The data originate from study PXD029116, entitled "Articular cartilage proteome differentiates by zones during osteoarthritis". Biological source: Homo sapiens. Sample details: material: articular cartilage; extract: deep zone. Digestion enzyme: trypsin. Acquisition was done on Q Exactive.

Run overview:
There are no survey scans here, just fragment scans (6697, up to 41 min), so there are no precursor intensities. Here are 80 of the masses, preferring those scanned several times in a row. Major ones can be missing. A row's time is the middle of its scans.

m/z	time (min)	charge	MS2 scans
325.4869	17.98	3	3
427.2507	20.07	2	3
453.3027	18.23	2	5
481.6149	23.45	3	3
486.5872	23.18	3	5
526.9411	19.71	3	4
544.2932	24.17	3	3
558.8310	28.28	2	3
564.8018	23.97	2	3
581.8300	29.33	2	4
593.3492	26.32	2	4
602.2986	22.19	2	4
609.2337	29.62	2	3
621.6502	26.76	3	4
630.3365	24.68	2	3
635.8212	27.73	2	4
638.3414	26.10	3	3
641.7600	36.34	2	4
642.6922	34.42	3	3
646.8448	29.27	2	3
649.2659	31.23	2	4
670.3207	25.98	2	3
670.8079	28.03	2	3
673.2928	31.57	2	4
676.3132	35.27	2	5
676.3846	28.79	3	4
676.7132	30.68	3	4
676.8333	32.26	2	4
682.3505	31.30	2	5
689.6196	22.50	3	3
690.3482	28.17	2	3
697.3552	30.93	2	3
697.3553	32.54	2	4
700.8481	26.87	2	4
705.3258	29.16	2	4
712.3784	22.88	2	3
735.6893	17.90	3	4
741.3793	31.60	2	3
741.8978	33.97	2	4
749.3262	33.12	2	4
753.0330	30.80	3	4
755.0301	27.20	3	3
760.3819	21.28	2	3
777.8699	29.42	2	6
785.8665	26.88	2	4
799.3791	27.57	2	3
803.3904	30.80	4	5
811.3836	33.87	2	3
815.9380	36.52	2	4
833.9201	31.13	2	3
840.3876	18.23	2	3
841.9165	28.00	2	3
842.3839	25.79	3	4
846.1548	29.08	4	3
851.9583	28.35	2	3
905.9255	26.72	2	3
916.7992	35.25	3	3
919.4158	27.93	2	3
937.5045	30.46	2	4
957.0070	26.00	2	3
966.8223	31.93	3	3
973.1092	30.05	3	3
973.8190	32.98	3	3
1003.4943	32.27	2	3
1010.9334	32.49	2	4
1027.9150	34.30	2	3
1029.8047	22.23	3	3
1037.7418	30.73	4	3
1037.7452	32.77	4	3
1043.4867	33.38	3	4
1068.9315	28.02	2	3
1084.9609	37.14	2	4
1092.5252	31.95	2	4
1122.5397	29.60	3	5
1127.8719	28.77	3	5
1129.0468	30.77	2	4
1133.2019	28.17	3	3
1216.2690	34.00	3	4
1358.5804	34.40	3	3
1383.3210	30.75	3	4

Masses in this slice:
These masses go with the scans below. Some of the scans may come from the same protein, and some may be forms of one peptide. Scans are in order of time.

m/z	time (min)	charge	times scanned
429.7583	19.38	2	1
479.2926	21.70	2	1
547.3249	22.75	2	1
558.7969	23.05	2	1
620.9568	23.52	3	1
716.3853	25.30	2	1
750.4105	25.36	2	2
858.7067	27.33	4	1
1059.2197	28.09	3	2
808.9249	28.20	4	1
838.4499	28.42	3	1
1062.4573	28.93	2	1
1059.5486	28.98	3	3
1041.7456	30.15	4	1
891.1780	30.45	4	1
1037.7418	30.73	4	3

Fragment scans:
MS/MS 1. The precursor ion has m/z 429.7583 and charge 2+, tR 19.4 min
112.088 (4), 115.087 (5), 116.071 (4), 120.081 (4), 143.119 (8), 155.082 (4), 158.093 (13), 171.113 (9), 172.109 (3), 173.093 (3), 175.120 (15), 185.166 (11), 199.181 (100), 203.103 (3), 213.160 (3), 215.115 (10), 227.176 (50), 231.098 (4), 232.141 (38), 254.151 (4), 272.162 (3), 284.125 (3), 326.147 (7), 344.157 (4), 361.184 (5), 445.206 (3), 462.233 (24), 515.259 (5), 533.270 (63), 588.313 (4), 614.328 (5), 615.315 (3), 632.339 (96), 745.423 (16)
Hits:
  LLVATEGR (almost certain)
Peak labels: y1+ = 175.12, y2+ = 232.14, y3+ = 361.18, y4+ = 462.23, y5+ = 533.27, y6+ = 632.34, y7+ = 745.42, b2+ = 227.18, y1-NH3+ = 158.09, y2-NH3+ = 215.12, y3-NH3+ = 344.16, y4-NH3+ = 445.21, y5-H2O+ = 515.26, y6-H2O+ = 614.33, y6-NH3+ = 615.32, a2+ = 199.18, internal VA-CO = 143.12, internal AT-H2O = 155.08, internal VA = 171.11, internal AT = 173.09, internal LV-CO = 185.17, internal TE-CO = 203.10, internal LV = 213.16, internal TE = 231.10, internal VAT-H2O = 254.15, internal VAT = 272.16, R-NH3 immonium = 112.09

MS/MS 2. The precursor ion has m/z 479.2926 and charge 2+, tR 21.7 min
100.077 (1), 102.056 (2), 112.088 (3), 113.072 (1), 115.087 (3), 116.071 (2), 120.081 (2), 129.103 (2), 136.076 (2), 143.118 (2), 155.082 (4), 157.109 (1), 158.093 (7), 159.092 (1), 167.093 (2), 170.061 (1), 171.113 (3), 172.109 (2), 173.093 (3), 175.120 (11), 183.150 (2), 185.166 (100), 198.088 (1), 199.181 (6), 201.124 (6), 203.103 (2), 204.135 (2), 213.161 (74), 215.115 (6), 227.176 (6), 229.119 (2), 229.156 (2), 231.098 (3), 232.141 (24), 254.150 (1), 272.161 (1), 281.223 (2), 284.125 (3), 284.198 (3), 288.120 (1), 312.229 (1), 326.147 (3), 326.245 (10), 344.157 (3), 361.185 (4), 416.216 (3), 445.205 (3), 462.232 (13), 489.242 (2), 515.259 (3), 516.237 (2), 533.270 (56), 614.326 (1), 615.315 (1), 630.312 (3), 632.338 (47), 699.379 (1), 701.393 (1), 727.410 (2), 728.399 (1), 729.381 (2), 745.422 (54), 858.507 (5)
Against scan 1, the neutral mass is about 99.07 Da heavier. Recurring here: scan 1's y1+, y2+, y3+, y4+, y5+, y6+ and y7+. Moved by the same mass: that scan's b2+ to 326.25 (b3+ here).
Hits:
  VLLVATEGR (almost certain)
Peak labels: y1+ = 175.12, y2+ = 232.14, y3+ = 361.19, y4+ = 462.23, y5+ = 533.27, y6+ = 632.34, y7+ = 745.42, y8+ = 858.51, b2+ = 213.16, b3+ = 326.25, y1-H2O+ = 157.11, y1-NH3+ = 158.09, y2-NH3+ = 215.12, y3-NH3+ = 344.16, y4-NH3+ = 445.21, y5-H2O+ = 515.26, y6-H2O+ = 614.33, y6-NH3+ = 615.32, y7-H2O+ = 727.41, y7-NH3+ = 728.40, a2+ = 185.17, internal VA-CO = 143.12, internal AT-H2O = 155.08, internal VA = 171.11, internal AT = 173.09, internal LL-CO = 199.18, internal TE-CO = 203.10, internal LL = 227.18, internal TE = 231.10, internal VAT-H2O = 254.15, internal VAT = 272.16, internal LVA = 284.20, internal TEG = 288.12, E immonium = 102.06, R-NH3 immonium = 112.09

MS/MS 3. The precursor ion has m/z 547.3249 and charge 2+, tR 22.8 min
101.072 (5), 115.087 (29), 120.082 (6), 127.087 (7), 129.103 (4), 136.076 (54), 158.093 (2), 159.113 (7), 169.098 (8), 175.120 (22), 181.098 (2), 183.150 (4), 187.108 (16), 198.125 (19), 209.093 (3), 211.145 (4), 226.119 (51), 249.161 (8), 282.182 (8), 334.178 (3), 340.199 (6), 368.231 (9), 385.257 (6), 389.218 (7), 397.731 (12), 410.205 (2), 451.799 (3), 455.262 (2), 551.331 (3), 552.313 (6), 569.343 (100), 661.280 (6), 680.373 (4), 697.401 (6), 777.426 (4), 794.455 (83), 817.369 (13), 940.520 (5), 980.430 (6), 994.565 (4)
Hits:
  VSIPQPSPLR (almost certain)
Peak labels: y1+ = 175.12, y3+ = 385.26, y5+ = 569.34, y6+ = 697.40, y7+ = 794.46, y7++ = 397.73, y9+ = 994.57, b2+ = 187.11, y1-NH3+ = 158.09, y3-NH3+ = 368.23, y4-NH3+ = 455.26, y5-H2O+ = 551.33, y5-NH3+ = 552.31, y6-NH3+ = 680.37, y6-H2O++ = 340.20, y7-NH3+ = 777.43, y7-NH3++ = 389.22, b2-H2O+ = 169.10, b3-H2O+ = 282.18, a2+ = 159.11, internal IP-CO = 183.15, internal PQ-CO = 198.13, internal IP = 211.15, internal PQ = 226.12, internal PQPS = 410.21, Q immonium = 101.07

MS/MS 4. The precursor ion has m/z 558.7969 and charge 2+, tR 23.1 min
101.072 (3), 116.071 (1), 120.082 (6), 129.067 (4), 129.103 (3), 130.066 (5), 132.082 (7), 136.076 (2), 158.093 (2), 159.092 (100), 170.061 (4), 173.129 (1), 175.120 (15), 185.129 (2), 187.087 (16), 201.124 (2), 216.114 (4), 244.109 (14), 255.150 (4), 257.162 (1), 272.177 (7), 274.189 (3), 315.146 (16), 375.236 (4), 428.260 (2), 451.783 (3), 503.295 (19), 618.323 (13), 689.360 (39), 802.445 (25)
Hits:
  AGWLADQTVR (almost certain)
Peak labels: y1+ = 175.12, y2+ = 274.19, y3+ = 375.24, y4+ = 503.30, y5+ = 618.32, y6+ = 689.36, y7+ = 802.45, b2+ = 129.07, b3+ = 315.15, y1-NH3+ = 158.09, y2-NH3+ = 257.16, a2+ = 101.07, internal TV-CO = 173.13, internal LA = 185.13, internal TV = 201.12, internal GW-CO = 216.11, internal GW = 244.11, W immonium = 159.09

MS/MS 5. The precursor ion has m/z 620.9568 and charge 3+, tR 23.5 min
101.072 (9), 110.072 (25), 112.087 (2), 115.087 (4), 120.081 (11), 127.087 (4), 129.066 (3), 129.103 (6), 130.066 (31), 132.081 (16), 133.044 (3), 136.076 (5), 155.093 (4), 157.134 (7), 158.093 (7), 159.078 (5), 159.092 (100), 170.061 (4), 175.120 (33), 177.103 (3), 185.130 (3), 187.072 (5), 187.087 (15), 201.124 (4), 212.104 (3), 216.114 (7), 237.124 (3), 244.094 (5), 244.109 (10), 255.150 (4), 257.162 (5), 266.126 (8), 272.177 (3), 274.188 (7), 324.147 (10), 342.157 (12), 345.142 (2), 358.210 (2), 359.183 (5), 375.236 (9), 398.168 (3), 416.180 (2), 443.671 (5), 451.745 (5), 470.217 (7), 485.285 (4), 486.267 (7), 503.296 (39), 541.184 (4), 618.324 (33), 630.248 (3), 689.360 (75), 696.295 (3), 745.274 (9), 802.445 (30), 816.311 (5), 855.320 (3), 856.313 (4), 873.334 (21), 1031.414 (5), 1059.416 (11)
Against scan 4, the neutral mass is about 744.27 Da heavier. Shared peaks include that scan's y1+, y2+, y3+, y4+, y5+, y6+ and y7+. Shifted by that mass: that scan's b2+ to 873.33 (b8+ here), b3+ to 1059.42 (b9+ here).
Hits:
  GFHQC[+57.0215]DAGWLADQTVR (almost certain)
Peak labels: y1+ = 175.12, y2+ = 274.19, y3+ = 375.24, y4+ = 503.30, y5+ = 618.32, y6+ = 689.36, y7+ = 802.45, b3+ = 342.16, b4+ = 470.22, b5+ = 630.25, b6+ = 745.27, b7+ = 816.31, b8+ = 873.33, b9+ = 1059.42, y1-NH3+ = 158.09, y2-NH3+ = 257.16, y3-NH3+ = 358.21, y4-H2O+ = 485.29, y4-NH3+ = 486.27, b2-H2O+ = 187.09, b3-H2O+ = 324.15, b8-H2O+ = 855.32, b8-NH3+ = 856.31, a2+ = 177.10, a9+ = 1031.41, internal AG = 129.07, internal LA-CO = 157.13, internal DA-CO = 159.08, internal LA = 185.13, internal DA = 187.07, internal TV = 201.12, internal GW-CO = 216.11, internal DQ = 244.09, internal GW = 244.11, internal HQ = 266.13, internal DQT = 345.14, internal ADQT = 416.18, internal HQC[+57.0215]D = 541.18, Q immonium = 101.07, H immonium = 110.07, R-NH3 immonium = 112.09, F immonium = 120.08, C(cam) immonium = 133.04, W immonium = 159.09

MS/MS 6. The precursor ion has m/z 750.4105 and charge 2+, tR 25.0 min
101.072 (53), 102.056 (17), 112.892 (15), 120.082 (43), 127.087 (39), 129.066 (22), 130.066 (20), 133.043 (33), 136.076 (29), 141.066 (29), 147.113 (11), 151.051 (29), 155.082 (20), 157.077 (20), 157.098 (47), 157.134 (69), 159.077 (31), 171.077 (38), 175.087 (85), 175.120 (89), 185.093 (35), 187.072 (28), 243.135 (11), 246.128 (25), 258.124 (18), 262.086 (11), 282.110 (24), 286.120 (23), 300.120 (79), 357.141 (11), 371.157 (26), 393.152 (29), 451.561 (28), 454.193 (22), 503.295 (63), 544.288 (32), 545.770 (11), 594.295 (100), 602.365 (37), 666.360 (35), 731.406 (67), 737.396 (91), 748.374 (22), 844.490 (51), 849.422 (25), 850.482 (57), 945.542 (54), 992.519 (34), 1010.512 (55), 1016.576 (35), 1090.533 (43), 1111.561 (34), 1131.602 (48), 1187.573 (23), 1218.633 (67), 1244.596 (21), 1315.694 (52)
Hits:
  AIPSDATLEVQSLR (almost certain)
Peak labels: y1+ = 175.12, y4+ = 503.30, y5+ = 602.37, y6+ = 731.41, y7+ = 844.49, y8+ = 945.54, y9+ = 1016.58, y10+ = 1131.60, y11+ = 1218.63, y12+ = 1315.69, a2+ = 157.13, internal PSD-H2O = 282.11, internal PSD = 300.12, internal PSDA = 371.16, Q immonium = 101.07, E immonium = 102.06

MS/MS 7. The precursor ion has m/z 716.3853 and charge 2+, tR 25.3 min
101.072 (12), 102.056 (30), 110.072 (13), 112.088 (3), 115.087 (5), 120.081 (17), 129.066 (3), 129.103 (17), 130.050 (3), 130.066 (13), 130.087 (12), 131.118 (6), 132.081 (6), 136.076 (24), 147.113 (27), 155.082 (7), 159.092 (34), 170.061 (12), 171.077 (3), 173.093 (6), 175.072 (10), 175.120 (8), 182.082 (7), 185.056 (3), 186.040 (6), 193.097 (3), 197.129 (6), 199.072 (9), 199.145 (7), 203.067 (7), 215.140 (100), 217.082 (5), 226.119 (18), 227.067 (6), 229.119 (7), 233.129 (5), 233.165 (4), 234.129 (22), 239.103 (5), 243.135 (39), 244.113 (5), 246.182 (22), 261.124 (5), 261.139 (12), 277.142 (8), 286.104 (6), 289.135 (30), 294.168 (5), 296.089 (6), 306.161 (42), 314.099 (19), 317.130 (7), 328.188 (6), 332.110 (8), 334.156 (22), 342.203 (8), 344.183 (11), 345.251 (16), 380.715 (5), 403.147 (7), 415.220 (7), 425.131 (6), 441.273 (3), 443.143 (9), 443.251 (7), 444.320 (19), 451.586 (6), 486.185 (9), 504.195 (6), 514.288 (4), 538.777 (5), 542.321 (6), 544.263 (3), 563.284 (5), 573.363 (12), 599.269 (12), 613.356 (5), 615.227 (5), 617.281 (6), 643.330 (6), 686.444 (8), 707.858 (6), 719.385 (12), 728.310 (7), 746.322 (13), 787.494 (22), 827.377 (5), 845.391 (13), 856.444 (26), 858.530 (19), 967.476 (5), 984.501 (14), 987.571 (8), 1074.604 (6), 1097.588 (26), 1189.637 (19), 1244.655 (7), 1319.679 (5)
Hits:
  IEDSEATLEVVVK (almost certain)
Peak labels: y1+ = 147.11, y2+ = 246.18, y3+ = 345.25, y4+ = 444.32, y5+ = 573.36, y6+ = 686.44, y7+ = 787.49, y8+ = 858.53, y9+ = 987.57, y10+ = 1074.60, y11+ = 1189.64, b2+ = 243.14, b7+ = 746.32, y1-H2O+ = 129.10, y1-NH3+ = 130.09, b7-H2O+ = 728.31, a2+ = 215.14, internal EDS-H2O = 314.10, internal EVV = 328.19, internal EDS = 332.11, internal LEV = 342.20, internal TLE = 344.18, internal DSEA = 403.15, internal EATL = 415.22, internal LEVV = 441.27, internal TLEV = 443.25, E immonium = 102.06

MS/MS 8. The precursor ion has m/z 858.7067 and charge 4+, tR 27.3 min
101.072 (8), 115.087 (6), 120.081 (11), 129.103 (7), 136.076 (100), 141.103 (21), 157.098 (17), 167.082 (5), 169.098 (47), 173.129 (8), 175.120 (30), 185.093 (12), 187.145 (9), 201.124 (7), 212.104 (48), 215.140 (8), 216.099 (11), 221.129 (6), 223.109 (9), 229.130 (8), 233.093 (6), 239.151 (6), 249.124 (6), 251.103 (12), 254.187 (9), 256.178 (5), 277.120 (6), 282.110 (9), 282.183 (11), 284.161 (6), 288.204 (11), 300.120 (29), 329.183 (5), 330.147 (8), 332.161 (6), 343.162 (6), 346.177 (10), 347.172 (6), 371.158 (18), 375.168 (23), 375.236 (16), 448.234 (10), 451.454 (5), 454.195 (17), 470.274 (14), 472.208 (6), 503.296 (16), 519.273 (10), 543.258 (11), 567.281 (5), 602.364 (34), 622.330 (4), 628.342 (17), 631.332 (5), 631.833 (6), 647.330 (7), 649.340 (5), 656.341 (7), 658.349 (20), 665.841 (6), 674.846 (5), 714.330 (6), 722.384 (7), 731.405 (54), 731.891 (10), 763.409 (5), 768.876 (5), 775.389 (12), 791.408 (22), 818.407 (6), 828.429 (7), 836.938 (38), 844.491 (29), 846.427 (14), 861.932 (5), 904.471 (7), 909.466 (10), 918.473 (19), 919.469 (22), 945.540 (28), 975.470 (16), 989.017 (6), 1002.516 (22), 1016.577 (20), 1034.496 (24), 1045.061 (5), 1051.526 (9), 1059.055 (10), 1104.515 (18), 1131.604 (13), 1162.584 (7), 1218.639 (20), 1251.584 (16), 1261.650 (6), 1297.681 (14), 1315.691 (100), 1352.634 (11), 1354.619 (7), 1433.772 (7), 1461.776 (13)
Compared with scan 6, the neutral mass is about 1931.99 Da heavier. Recurring here: that scan's y5+, y6+, y7+, y8+, y9+, y10+, y11+ and y12+.
Hits:
  VRVN[+0.9840]SAYQDKVSLPNYPAIPSDATLEVQSLR (highly likely)
Peak labels: y1+ = 175.12, y2+ = 288.20, y3+ = 375.24, y4+ = 503.30, y5+ = 602.36, y6+ = 731.41, y7+ = 844.49, y8+ = 945.54, y9+ = 1016.58, y10+ = 1131.60, y11+ = 1218.64, y12+ = 1315.69, y12++ = 658.35, b2+ = 256.18, b4+ = 470.27, b6+ = 628.34, b7+ = 791.41, b8+ = 919.47, b9+ = 1034.50, b10+ = 1162.58, b11+ = 1261.65, b11++ = 631.33, b12++ = 674.85, b13+ = 1461.78, b15++ = 836.94, b16++ = 918.47, b18++ = 1002.52, b19++ = 1059.06, y12-H2O+ = 1297.68, y12-H2O++ = 649.34, b2-NH3+ = 239.15, b11-H2O++ = 622.33, b12-H2O++ = 665.84, b13-H2O++ = 722.38, b15-NH3++ = 828.43, b16-H2O++ = 909.47, a7+ = 763.41, a13+ = 1433.77, internal PA-CO = 141.10, internal PS-CO = 157.10, internal PS-H2O = 167.08, internal PA = 169.10, internal SL-CO = 173.13, internal PS = 185.09, internal TL-CO = 187.15, internal SL = 201.12, internal PN = 212.10, internal TL = 215.14, internal QS = 216.10, internal PSD-H2O = 282.11, internal PAI = 282.18, internal PSD = 300.12, internal QSL = 329.18, internal YPA = 332.16, internal PSDA = 371.16, internal PNY = 375.17, internal PSDAT = 472.21, internal PNYPA = 543.26, internal PNYPAI = 656.34, Q immonium = 101.07, Y immonium = 136.08, b11++ M+1 = 631.83

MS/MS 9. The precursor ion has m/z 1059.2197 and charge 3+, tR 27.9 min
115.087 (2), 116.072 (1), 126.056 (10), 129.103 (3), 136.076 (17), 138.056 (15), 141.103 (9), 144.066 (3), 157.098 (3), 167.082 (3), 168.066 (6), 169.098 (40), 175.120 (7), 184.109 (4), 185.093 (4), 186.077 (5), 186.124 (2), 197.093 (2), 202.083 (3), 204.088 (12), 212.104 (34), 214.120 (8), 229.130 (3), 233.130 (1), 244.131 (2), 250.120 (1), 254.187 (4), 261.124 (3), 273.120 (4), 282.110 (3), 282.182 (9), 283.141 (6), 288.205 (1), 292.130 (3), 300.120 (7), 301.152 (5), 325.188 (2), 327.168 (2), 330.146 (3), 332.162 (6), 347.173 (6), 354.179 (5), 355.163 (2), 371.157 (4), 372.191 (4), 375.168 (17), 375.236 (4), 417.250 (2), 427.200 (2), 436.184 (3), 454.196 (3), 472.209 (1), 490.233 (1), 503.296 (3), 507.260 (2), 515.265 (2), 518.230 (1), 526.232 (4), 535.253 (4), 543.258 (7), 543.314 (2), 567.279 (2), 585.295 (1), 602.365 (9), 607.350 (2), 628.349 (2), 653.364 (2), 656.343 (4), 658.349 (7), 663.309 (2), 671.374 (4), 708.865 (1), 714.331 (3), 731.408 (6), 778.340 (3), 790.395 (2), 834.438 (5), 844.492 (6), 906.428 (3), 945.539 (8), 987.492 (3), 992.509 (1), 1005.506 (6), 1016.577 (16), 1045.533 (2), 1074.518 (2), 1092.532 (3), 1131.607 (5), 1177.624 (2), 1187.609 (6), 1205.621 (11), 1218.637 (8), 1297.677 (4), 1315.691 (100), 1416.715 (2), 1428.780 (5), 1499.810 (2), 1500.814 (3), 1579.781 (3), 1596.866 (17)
Compared with scan 6, this peptide measures about 1675.83 Da heavier. Recurring here: that scan's y5+, y6+, y7+, y8+, y9+, y10+, y11+ and y12+.
Hits:
  VNSAYQDKVSLPNYPAIPSDATLEVQSLR (almost certain)
Peak labels: y1+ = 175.12, y2+ = 288.21, y3+ = 375.24, y4+ = 503.30, y5+ = 602.37, y6+ = 731.41, y7+ = 844.49, y8+ = 945.54, y9+ = 1016.58, y10+ = 1131.61, y11+ = 1218.64, y12+ = 1315.69, y12++ = 658.35, y13+ = 1428.78, y14+ = 1499.81, y15+ = 1596.87, b2+ = 214.12, b3+ = 301.15, b4+ = 372.19, b5+ = 535.25, b6+ = 663.31, b7+ = 778.34, b8+ = 906.43, b9+ = 1005.51, b10+ = 1092.53, b11+ = 1205.62, b13+ = 1416.72, b13++ = 708.87, b14+ = 1579.78, b14++ = 790.40, y12-H2O+ = 1297.68, b2-NH3+ = 197.09, b3-H2O+ = 283.14, b4-H2O+ = 354.18, b4-NH3+ = 355.16, b5-NH3+ = 518.23, b9-H2O+ = 987.49, b10-H2O+ = 1074.52, b11-H2O+ = 1187.61, a2+ = 186.12, a5+ = 507.26, a11+ = 1177.62, internal PA-CO = 141.10, internal PS-CO = 157.10, internal PS-H2O = 167.08, internal PA = 169.10, internal PN-CO = 184.11, internal PS = 185.09, internal NS = 202.08, internal PN = 212.10, internal YP-CO = 233.13, internal DK = 244.13, internal YP = 261.12, internal NSA = 273.12, internal PSD-H2O = 282.11, internal PAI = 282.18, internal YQ = 292.13, internal PSD = 300.12, internal LPN = 325.19, internal YPA = 332.16, internal PSDA = 371.16, internal PNY = 375.17, internal NSAY = 436.18, internal PSDAT = 472.21, internal PNYPA = 543.26, internal PNYPAI = 656.34, Y immonium = 136.08, y14+ M+1 = 1500.81

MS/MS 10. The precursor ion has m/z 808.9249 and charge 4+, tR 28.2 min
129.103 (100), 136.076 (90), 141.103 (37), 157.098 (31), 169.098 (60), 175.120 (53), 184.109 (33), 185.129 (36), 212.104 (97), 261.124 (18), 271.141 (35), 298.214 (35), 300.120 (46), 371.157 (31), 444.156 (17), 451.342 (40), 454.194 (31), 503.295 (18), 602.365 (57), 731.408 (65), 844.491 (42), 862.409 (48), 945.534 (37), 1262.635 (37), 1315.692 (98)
Hits:
  [+57.0215]-VNSAYQDKVSLPNYPAIPSDATLEVQSLR (less likely)
Peak labels: y1+ = 175.12, y4+ = 503.30, y5+ = 602.37, y6+ = 731.41, y7+ = 844.49, y8+ = 945.53, y12+ = 1315.69, b1+ = 157.10, b2+ = 271.14, b11+ = 1262.64, a1+ = 129.10, internal PA-CO = 141.10, internal PA = 169.10, internal PN-CO = 184.11, internal AI = 185.13, internal PN = 212.10, internal YP = 261.12, internal PSD = 300.12, internal PSDA = 371.16, Y immonium = 136.08

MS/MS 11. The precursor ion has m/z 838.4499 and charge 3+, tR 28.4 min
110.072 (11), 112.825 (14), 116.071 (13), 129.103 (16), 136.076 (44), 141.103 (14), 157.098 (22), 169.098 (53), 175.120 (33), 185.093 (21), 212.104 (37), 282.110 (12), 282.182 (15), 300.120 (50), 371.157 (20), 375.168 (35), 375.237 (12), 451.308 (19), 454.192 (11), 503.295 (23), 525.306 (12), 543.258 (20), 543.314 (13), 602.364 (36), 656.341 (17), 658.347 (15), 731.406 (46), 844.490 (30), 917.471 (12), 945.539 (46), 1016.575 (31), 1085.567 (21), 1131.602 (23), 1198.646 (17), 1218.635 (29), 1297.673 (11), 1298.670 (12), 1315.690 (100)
Compared with scan 9, the neutral mass is about 662.31 Da lighter. Shared peaks include scan 9's y6+, y7+, y8+, y9+, y10+, y11+, y12+ and y12++. Shifted by that mass: that scan's b11+ to 543.31 (b5+ here), b14+ to 917.47 (b8+ here).
Hits:
  DKVSLPNYPAIPSDATLEVQSLR (almost certain)
Peak labels: y1+ = 175.12, y3+ = 375.24, y4+ = 503.30, y5+ = 602.36, y6+ = 731.41, y7+ = 844.49, y8+ = 945.54, y9+ = 1016.58, y10+ = 1131.60, y11+ = 1218.64, y12+ = 1315.69, y12++ = 658.35, b5+ = 543.31, b8+ = 917.47, b10+ = 1085.57, b11+ = 1198.65, y12-H2O+ = 1297.67, y12-NH3+ = 1298.67, b5-H2O+ = 525.31, internal PA-CO = 141.10, internal PS-CO = 157.10, internal PA = 169.10, internal PS = 185.09, internal PN = 212.10, internal PSD-H2O = 282.11, internal PAI = 282.18, internal PSD = 300.12, internal PSDA = 371.16, internal PNY = 375.17, internal PNYPA = 543.26, internal PNYPAI = 656.34, Y immonium = 136.08

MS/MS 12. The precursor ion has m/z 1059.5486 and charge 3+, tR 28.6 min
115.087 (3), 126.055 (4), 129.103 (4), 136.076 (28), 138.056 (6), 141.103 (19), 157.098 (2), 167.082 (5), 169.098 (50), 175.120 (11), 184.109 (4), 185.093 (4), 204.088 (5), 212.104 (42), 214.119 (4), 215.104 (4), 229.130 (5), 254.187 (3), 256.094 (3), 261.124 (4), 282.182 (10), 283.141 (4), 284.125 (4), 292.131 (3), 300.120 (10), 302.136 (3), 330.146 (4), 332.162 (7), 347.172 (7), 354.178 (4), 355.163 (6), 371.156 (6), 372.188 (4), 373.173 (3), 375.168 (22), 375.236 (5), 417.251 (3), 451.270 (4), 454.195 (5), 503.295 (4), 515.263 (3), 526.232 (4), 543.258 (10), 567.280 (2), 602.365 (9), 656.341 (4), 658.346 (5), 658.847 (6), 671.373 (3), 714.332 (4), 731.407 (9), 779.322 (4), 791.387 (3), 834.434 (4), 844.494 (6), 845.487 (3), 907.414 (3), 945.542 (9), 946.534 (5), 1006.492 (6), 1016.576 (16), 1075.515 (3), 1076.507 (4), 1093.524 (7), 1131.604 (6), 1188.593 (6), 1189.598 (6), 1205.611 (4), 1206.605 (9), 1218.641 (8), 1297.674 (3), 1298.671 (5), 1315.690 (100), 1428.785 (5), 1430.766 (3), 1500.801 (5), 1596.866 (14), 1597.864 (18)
Relative to scan 9, the neutral mass is about 0.99 Da heavier. Shared peaks include that scan's y8+, y9+, y10+, y11+, y12+, y12++, y13+ and y15+. Moved by the same mass: that scan's b2+ to 215.10, b3+ to 302.14, b4+ to 373.17, b7+ to 779.32, b8+ to 907.41.
Hits:
  VN[+0.9840]SAYQDKVSLPNYPAIPSDATLEVQSLR (highly likely)
  VNSAYQ[+0.9840]DKVSLPNYPAIPSDATLEVQSLR (less likely)
Positional isomers that this scan does not fully resolve.
Peak labels (top candidate): y1+ = 175.12, y3+ = 375.24, y4+ = 503.30, y5+ = 602.37, y6+ = 731.41, y7+ = 844.49, y8+ = 945.54, y9+ = 1016.58, y10+ = 1131.60, y11+ = 1218.64, y12+ = 1315.69, y12++ = 658.35, y13+ = 1428.79, y15+ = 1596.87, b2+ = 215.10, b3+ = 302.14, b4+ = 373.17, b7+ = 779.32, b8+ = 907.41, b9+ = 1006.49, b10+ = 1093.52, b11+ = 1206.61, y12-H2O+ = 1297.67, y12-NH3+ = 1298.67, b3-H2O+ = 284.13, b4-H2O+ = 355.16, b10-H2O+ = 1075.52, b11-H2O+ = 1188.59, internal PA-CO = 141.10, internal PS-CO = 157.10, internal PS-H2O = 167.08, internal PA = 169.10, internal PN-CO = 184.11, internal PS = 185.09, internal PN = 212.10, internal YP = 261.12, internal PAI = 282.18, internal YQ = 292.13, internal PSD = 300.12, internal YPA = 332.16, internal PSDA = 371.16, internal QDK = 372.19, internal PNY = 375.17, internal PNYPA = 543.26, internal PNYPAI = 656.34, Y immonium = 136.08, y12++ M+1 = 658.85, b11-H2O+ M+1 = 1189.60, y15+ M+1 = 1597.86

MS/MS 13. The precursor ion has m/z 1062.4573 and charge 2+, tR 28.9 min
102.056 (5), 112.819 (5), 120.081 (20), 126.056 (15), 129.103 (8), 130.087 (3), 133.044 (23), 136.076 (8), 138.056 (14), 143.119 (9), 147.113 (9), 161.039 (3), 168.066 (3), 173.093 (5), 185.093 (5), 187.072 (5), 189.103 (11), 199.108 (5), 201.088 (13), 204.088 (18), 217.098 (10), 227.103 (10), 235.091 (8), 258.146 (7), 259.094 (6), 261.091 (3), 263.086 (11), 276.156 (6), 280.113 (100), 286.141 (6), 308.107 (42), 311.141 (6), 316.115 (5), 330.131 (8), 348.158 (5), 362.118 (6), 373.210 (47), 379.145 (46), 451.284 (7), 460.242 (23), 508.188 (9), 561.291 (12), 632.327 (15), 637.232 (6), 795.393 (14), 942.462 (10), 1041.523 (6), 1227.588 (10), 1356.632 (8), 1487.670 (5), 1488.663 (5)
Hits:
  C[+57.0215]FAEEMEGEVFYATSPEK (almost certain)
Peak labels: y1+ = 147.11, y2+ = 276.16, y3+ = 373.21, y4+ = 460.24, y5+ = 561.29, y6+ = 632.33, y7+ = 795.39, y8+ = 942.46, y9+ = 1041.52, y11+ = 1227.59, y12+ = 1356.63, y13+ = 1487.67, b2+ = 308.11, b3+ = 379.15, b4+ = 508.19, b5+ = 637.23, y1-H2O+ = 129.10, y1-NH3+ = 130.09, y2-H2O+ = 258.15, a1+ = 133.04, a2+ = 280.11, internal AT = 173.09, internal SP = 185.09, internal EG = 187.07, internal PE-CO = 199.11, internal AE = 201.09, internal PE = 227.10, internal EE = 259.09, internal EM = 261.09, internal GEV = 286.14, internal FY = 311.14, internal EGE = 316.12, internal AEE = 330.13, internal FAE = 348.16, E immonium = 102.06, F immonium = 120.08, Y immonium = 136.08, y13+ M+1 = 1488.66

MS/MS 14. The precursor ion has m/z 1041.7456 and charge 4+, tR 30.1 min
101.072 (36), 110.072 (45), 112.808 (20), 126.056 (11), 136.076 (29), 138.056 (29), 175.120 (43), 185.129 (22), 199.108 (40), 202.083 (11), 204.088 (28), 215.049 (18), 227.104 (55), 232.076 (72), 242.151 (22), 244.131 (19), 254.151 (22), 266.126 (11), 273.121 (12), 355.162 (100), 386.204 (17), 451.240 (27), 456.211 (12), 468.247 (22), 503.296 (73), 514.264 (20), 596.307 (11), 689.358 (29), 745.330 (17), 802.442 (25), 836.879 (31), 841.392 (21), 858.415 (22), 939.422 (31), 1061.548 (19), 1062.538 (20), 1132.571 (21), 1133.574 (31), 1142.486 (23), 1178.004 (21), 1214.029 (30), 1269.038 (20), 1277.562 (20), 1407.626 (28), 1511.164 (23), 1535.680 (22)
Hits:
  AC[+57.0215]LQNSAIIATPEQLQAAYEDGFHQC[+57.0215]DAGW[+15.9949]LADQTVR (about even)
Peak labels: y1+ = 175.12, y4+ = 503.30, y6+ = 689.36, y7+ = 802.44, y9+ = 1061.55, y10+ = 1132.57, y12+ = 1407.63, y13+ = 1535.68, y14++ = 836.88, y19++ = 1142.49, y20++ = 1178.00, y22++ = 1277.56, y26++ = 1511.16, b2+ = 232.08, b7+ = 745.33, b8+ = 858.42, y22-NH3++ = 1269.04, b8-NH3+ = 841.39, internal AI = 185.13, internal TP = 199.11, internal NS = 202.08, internal PE = 227.10, internal LQ = 242.15, internal HQ = 266.13, internal NSA = 273.12, internal PEQ = 355.16, internal NSAI = 386.20, internal TPEQ = 456.21, internal PEQL = 468.25, internal PEQLQ = 596.31, Q immonium = 101.07, H immonium = 110.07, Y immonium = 136.08

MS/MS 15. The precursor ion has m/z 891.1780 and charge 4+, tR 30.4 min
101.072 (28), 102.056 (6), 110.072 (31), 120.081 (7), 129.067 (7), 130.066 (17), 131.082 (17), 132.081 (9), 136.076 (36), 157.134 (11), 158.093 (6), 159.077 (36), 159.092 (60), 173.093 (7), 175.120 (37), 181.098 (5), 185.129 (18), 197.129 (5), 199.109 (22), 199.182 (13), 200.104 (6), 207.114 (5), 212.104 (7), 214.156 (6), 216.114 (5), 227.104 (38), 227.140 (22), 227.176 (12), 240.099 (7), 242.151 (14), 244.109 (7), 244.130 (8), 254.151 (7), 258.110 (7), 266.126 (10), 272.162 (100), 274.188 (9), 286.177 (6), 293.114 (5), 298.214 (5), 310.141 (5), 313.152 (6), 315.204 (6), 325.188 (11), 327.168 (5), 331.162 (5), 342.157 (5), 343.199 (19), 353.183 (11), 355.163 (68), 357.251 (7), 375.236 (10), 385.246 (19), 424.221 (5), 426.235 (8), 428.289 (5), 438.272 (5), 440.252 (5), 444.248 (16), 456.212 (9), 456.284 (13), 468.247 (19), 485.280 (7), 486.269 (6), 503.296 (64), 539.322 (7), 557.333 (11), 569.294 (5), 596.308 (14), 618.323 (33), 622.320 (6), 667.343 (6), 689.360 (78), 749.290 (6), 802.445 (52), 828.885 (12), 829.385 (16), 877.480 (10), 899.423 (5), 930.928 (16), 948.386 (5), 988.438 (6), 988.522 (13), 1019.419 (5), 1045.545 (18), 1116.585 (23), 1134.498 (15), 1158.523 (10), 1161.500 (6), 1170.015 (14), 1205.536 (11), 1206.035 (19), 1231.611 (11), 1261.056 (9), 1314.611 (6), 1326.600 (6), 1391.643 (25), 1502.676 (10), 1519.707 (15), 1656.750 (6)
Against scan 5, this peptide measures about 1700.83 Da heavier. Recurring here: scan 5's y1+, y2+, y3+, y4+, y5+, y6+ and y7+.
Hits:
  SAIIATPEQLQAAYEDGFHQC[+57.0215]DAGWLADQTVR (almost certain)
Peak labels: y1+ = 175.12, y2+ = 274.19, y3+ = 375.24, y4+ = 503.30, y5+ = 618.32, y6+ = 689.36, y7+ = 802.45, y8+ = 988.52, y9+ = 1045.55, y10+ = 1116.59, y11+ = 1231.61, y12+ = 1391.64, y13+ = 1519.71, y14+ = 1656.75, y14++ = 828.89, y16++ = 930.93, y17++ = 988.44, y19++ = 1134.50, y20++ = 1170.02, y21++ = 1205.54, b2+ = 159.08, b3+ = 272.16, b4+ = 385.25, b5+ = 456.28, b6+ = 557.33, y1-NH3+ = 158.09, y4-H2O+ = 485.28, y4-NH3+ = 486.27, y13-NH3+ = 1502.68, y20-NH3++ = 1161.50, y22-NH3++ = 1261.06, b3-H2O+ = 254.15, b5-H2O+ = 438.27, b6-H2O+ = 539.32, a2+ = 131.08, a4+ = 357.25, a5+ = 428.29, internal AG = 129.07, internal AI-CO = 157.13, internal AT = 173.09, internal TP-H2O = 181.10, internal AI = 185.13, internal TP = 199.11, internal II-CO = 199.18, internal QA = 200.10, internal QL-CO = 214.16, internal GW-CO = 216.11, internal PE = 227.10, internal II = 227.18, internal EQ-H2O = 240.10, internal QL = 242.15, internal GW = 244.11, internal EQ = 258.11, internal HQ = 266.13, internal IAT = 286.18, internal YE = 293.11, internal AII = 298.21, internal GFH = 342.16, internal PEQ = 355.16, internal TPEQ = 456.21, internal PEQL = 468.25, internal PEQLQ = 596.31, internal PEQLQA = 667.34, Q immonium = 101.07, E immonium = 102.06, H immonium = 110.07, F immonium = 120.08, Y immonium = 136.08, W immonium = 159.09, y14++ M+1 = 829.39, y21++ M+1 = 1206.04

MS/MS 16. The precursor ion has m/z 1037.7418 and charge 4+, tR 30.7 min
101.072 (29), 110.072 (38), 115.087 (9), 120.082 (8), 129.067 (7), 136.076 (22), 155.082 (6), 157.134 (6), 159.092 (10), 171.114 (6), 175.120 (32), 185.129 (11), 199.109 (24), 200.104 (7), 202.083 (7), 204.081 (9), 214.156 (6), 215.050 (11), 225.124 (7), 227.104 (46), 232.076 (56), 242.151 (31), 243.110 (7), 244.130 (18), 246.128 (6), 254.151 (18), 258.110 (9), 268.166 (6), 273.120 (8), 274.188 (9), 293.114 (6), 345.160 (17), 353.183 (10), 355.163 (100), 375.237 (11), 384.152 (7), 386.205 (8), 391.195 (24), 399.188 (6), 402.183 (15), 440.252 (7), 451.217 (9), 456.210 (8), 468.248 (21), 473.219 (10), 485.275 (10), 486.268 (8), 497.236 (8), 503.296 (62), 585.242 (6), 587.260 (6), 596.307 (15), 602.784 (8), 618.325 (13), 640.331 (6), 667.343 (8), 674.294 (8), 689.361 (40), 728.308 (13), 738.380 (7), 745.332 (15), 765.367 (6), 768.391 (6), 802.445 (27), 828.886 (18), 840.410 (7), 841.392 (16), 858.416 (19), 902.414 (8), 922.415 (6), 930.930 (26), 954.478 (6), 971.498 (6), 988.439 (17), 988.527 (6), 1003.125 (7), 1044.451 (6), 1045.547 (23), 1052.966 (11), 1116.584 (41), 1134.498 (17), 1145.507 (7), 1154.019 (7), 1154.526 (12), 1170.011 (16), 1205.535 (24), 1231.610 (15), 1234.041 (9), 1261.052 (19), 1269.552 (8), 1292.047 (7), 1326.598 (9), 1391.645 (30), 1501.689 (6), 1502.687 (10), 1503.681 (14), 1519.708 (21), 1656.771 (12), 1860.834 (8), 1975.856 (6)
Compared with scan 15, the neutral mass is about 586.26 Da heavier. The peaks in common include that scan's y13+, y14+, y14++, y16++, y17++, y19++, y20++ and y21++. Moved by the same mass: that scan's b2+ to 745.33 (b7+ here), b3+ to 858.42 (b8+ here), b4+ to 971.50 (b9+ here).
Hits:
  AC[+57.0215]LQNSAIIATPEQLQAAYEDGFHQC[+57.0215]DAGWLADQTVR (almost certain)
Peak labels: y1+ = 175.12, y2+ = 274.19, y3+ = 375.24, y4+ = 503.30, y5+ = 618.33, y6+ = 689.36, y7+ = 802.45, y8+ = 988.53, y9+ = 1045.55, y10+ = 1116.58, y11+ = 1231.61, y12+ = 1391.65, y13+ = 1519.71, y14+ = 1656.77, y14++ = 828.89, y15++ = 902.41, y16++ = 930.93, y17++ = 988.44, y18++ = 1052.97, y19++ = 1134.50, y20++ = 1170.01, y21++ = 1205.54, y22++ = 1269.55, b2+ = 232.08, b3+ = 345.16, b4+ = 473.22, b5+ = 587.26, b6+ = 674.29, b7+ = 745.33, b8+ = 858.42, b9+ = 971.50, y4-NH3+ = 486.27, y13-H2O+ = 1501.69, y13-NH3+ = 1502.69, y16-NH3++ = 922.42, y18-NH3++ = 1044.45, y22-NH3++ = 1261.05, b7-NH3+ = 728.31, b8-H2O+ = 840.41, b8-NH3+ = 841.39, b9-NH3+ = 954.48, a2+ = 204.08, internal AG = 129.07, internal AI-CO = 157.13, internal TP-CO = 171.11, internal AI = 185.13, internal TP = 199.11, internal QA = 200.10, internal NS = 202.08, internal LQ-CO = 214.16, internal PE = 227.10, internal LQ = 242.15, internal QN = 243.11, internal EQ = 258.11, internal NSA = 273.12, internal YE = 293.11, internal PEQ = 355.16, internal NSAI = 386.21, internal ATPE = 399.19, internal C[+57.0215]LQ = 402.18, internal TPEQ = 456.21, internal PEQL = 468.25, internal PEQLQ = 596.31, internal PEQLQA = 667.34, Q immonium = 101.07, H immonium = 110.07, F immonium = 120.08, Y immonium = 136.08, W immonium = 159.09, y13-NH3+ M+1 = 1503.68

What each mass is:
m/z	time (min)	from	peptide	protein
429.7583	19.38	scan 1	LLVATEGR	ACAN
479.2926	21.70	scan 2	VLLVATEGR	ACAN
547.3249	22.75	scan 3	VSIPQPSPLR	ACAN
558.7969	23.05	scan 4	AGWLADQTVR	ACAN (or a close relative)
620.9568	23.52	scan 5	GFHQC[+57.0215]DAGWLADQTVR	ACAN
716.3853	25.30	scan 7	IEDSEATLEVVVK	ACAN
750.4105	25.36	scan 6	AIPSDATLEVQSLR	ACAN
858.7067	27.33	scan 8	VRVN[+0.9840]SAYQDKVSLPNYPAIPSDATLEVQSLR	ACAN
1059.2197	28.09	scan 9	VNSAYQDKVSLPNYPAIPSDATLEVQSLR	ACAN
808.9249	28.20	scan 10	[+57.0215]-VNSAYQDKVSLPNYPAIPSDATLEVQSLR (only a guess)	ACAN, if the peptide is right
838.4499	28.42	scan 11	DKVSLPNYPAIPSDATLEVQSLR	ACAN
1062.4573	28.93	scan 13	C[+57.0215]FAEEMEGEVFYATSPEK	ACAN
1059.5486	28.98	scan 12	VN[+0.9840]SAYQDKVSLPNYPAIPSDATLEVQSLR (site uncertain)	ACAN
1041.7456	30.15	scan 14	AC[+57.0215]LQNSAIIATPEQLQAAYEDGFHQC[+57.0215]DAGW[+15.9949]LADQTVR (only a guess)	ACAN, if the peptide is right
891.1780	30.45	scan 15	SAIIATPEQLQAAYEDGFHQC[+57.0215]DAGWLADQTVR	ACAN
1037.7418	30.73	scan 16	AC[+57.0215]LQNSAIIATPEQLQAAYEDGFHQC[+57.0215]DAGWLADQTVR	ACAN

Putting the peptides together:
- Scans 1, 2, 3, 4, 5, 6, 7, 8, 9, 11, 12, 13, 15 and 16: 13 peptides of Aggrecan core protein (ACAN, P16112). These scans cover residues 31-40, 85-124, 139-151, 174-210 and 246-263 of its 2530 residues. 1 of the peptides could also come from a close relative. Scans 10 and 14 may belong here too.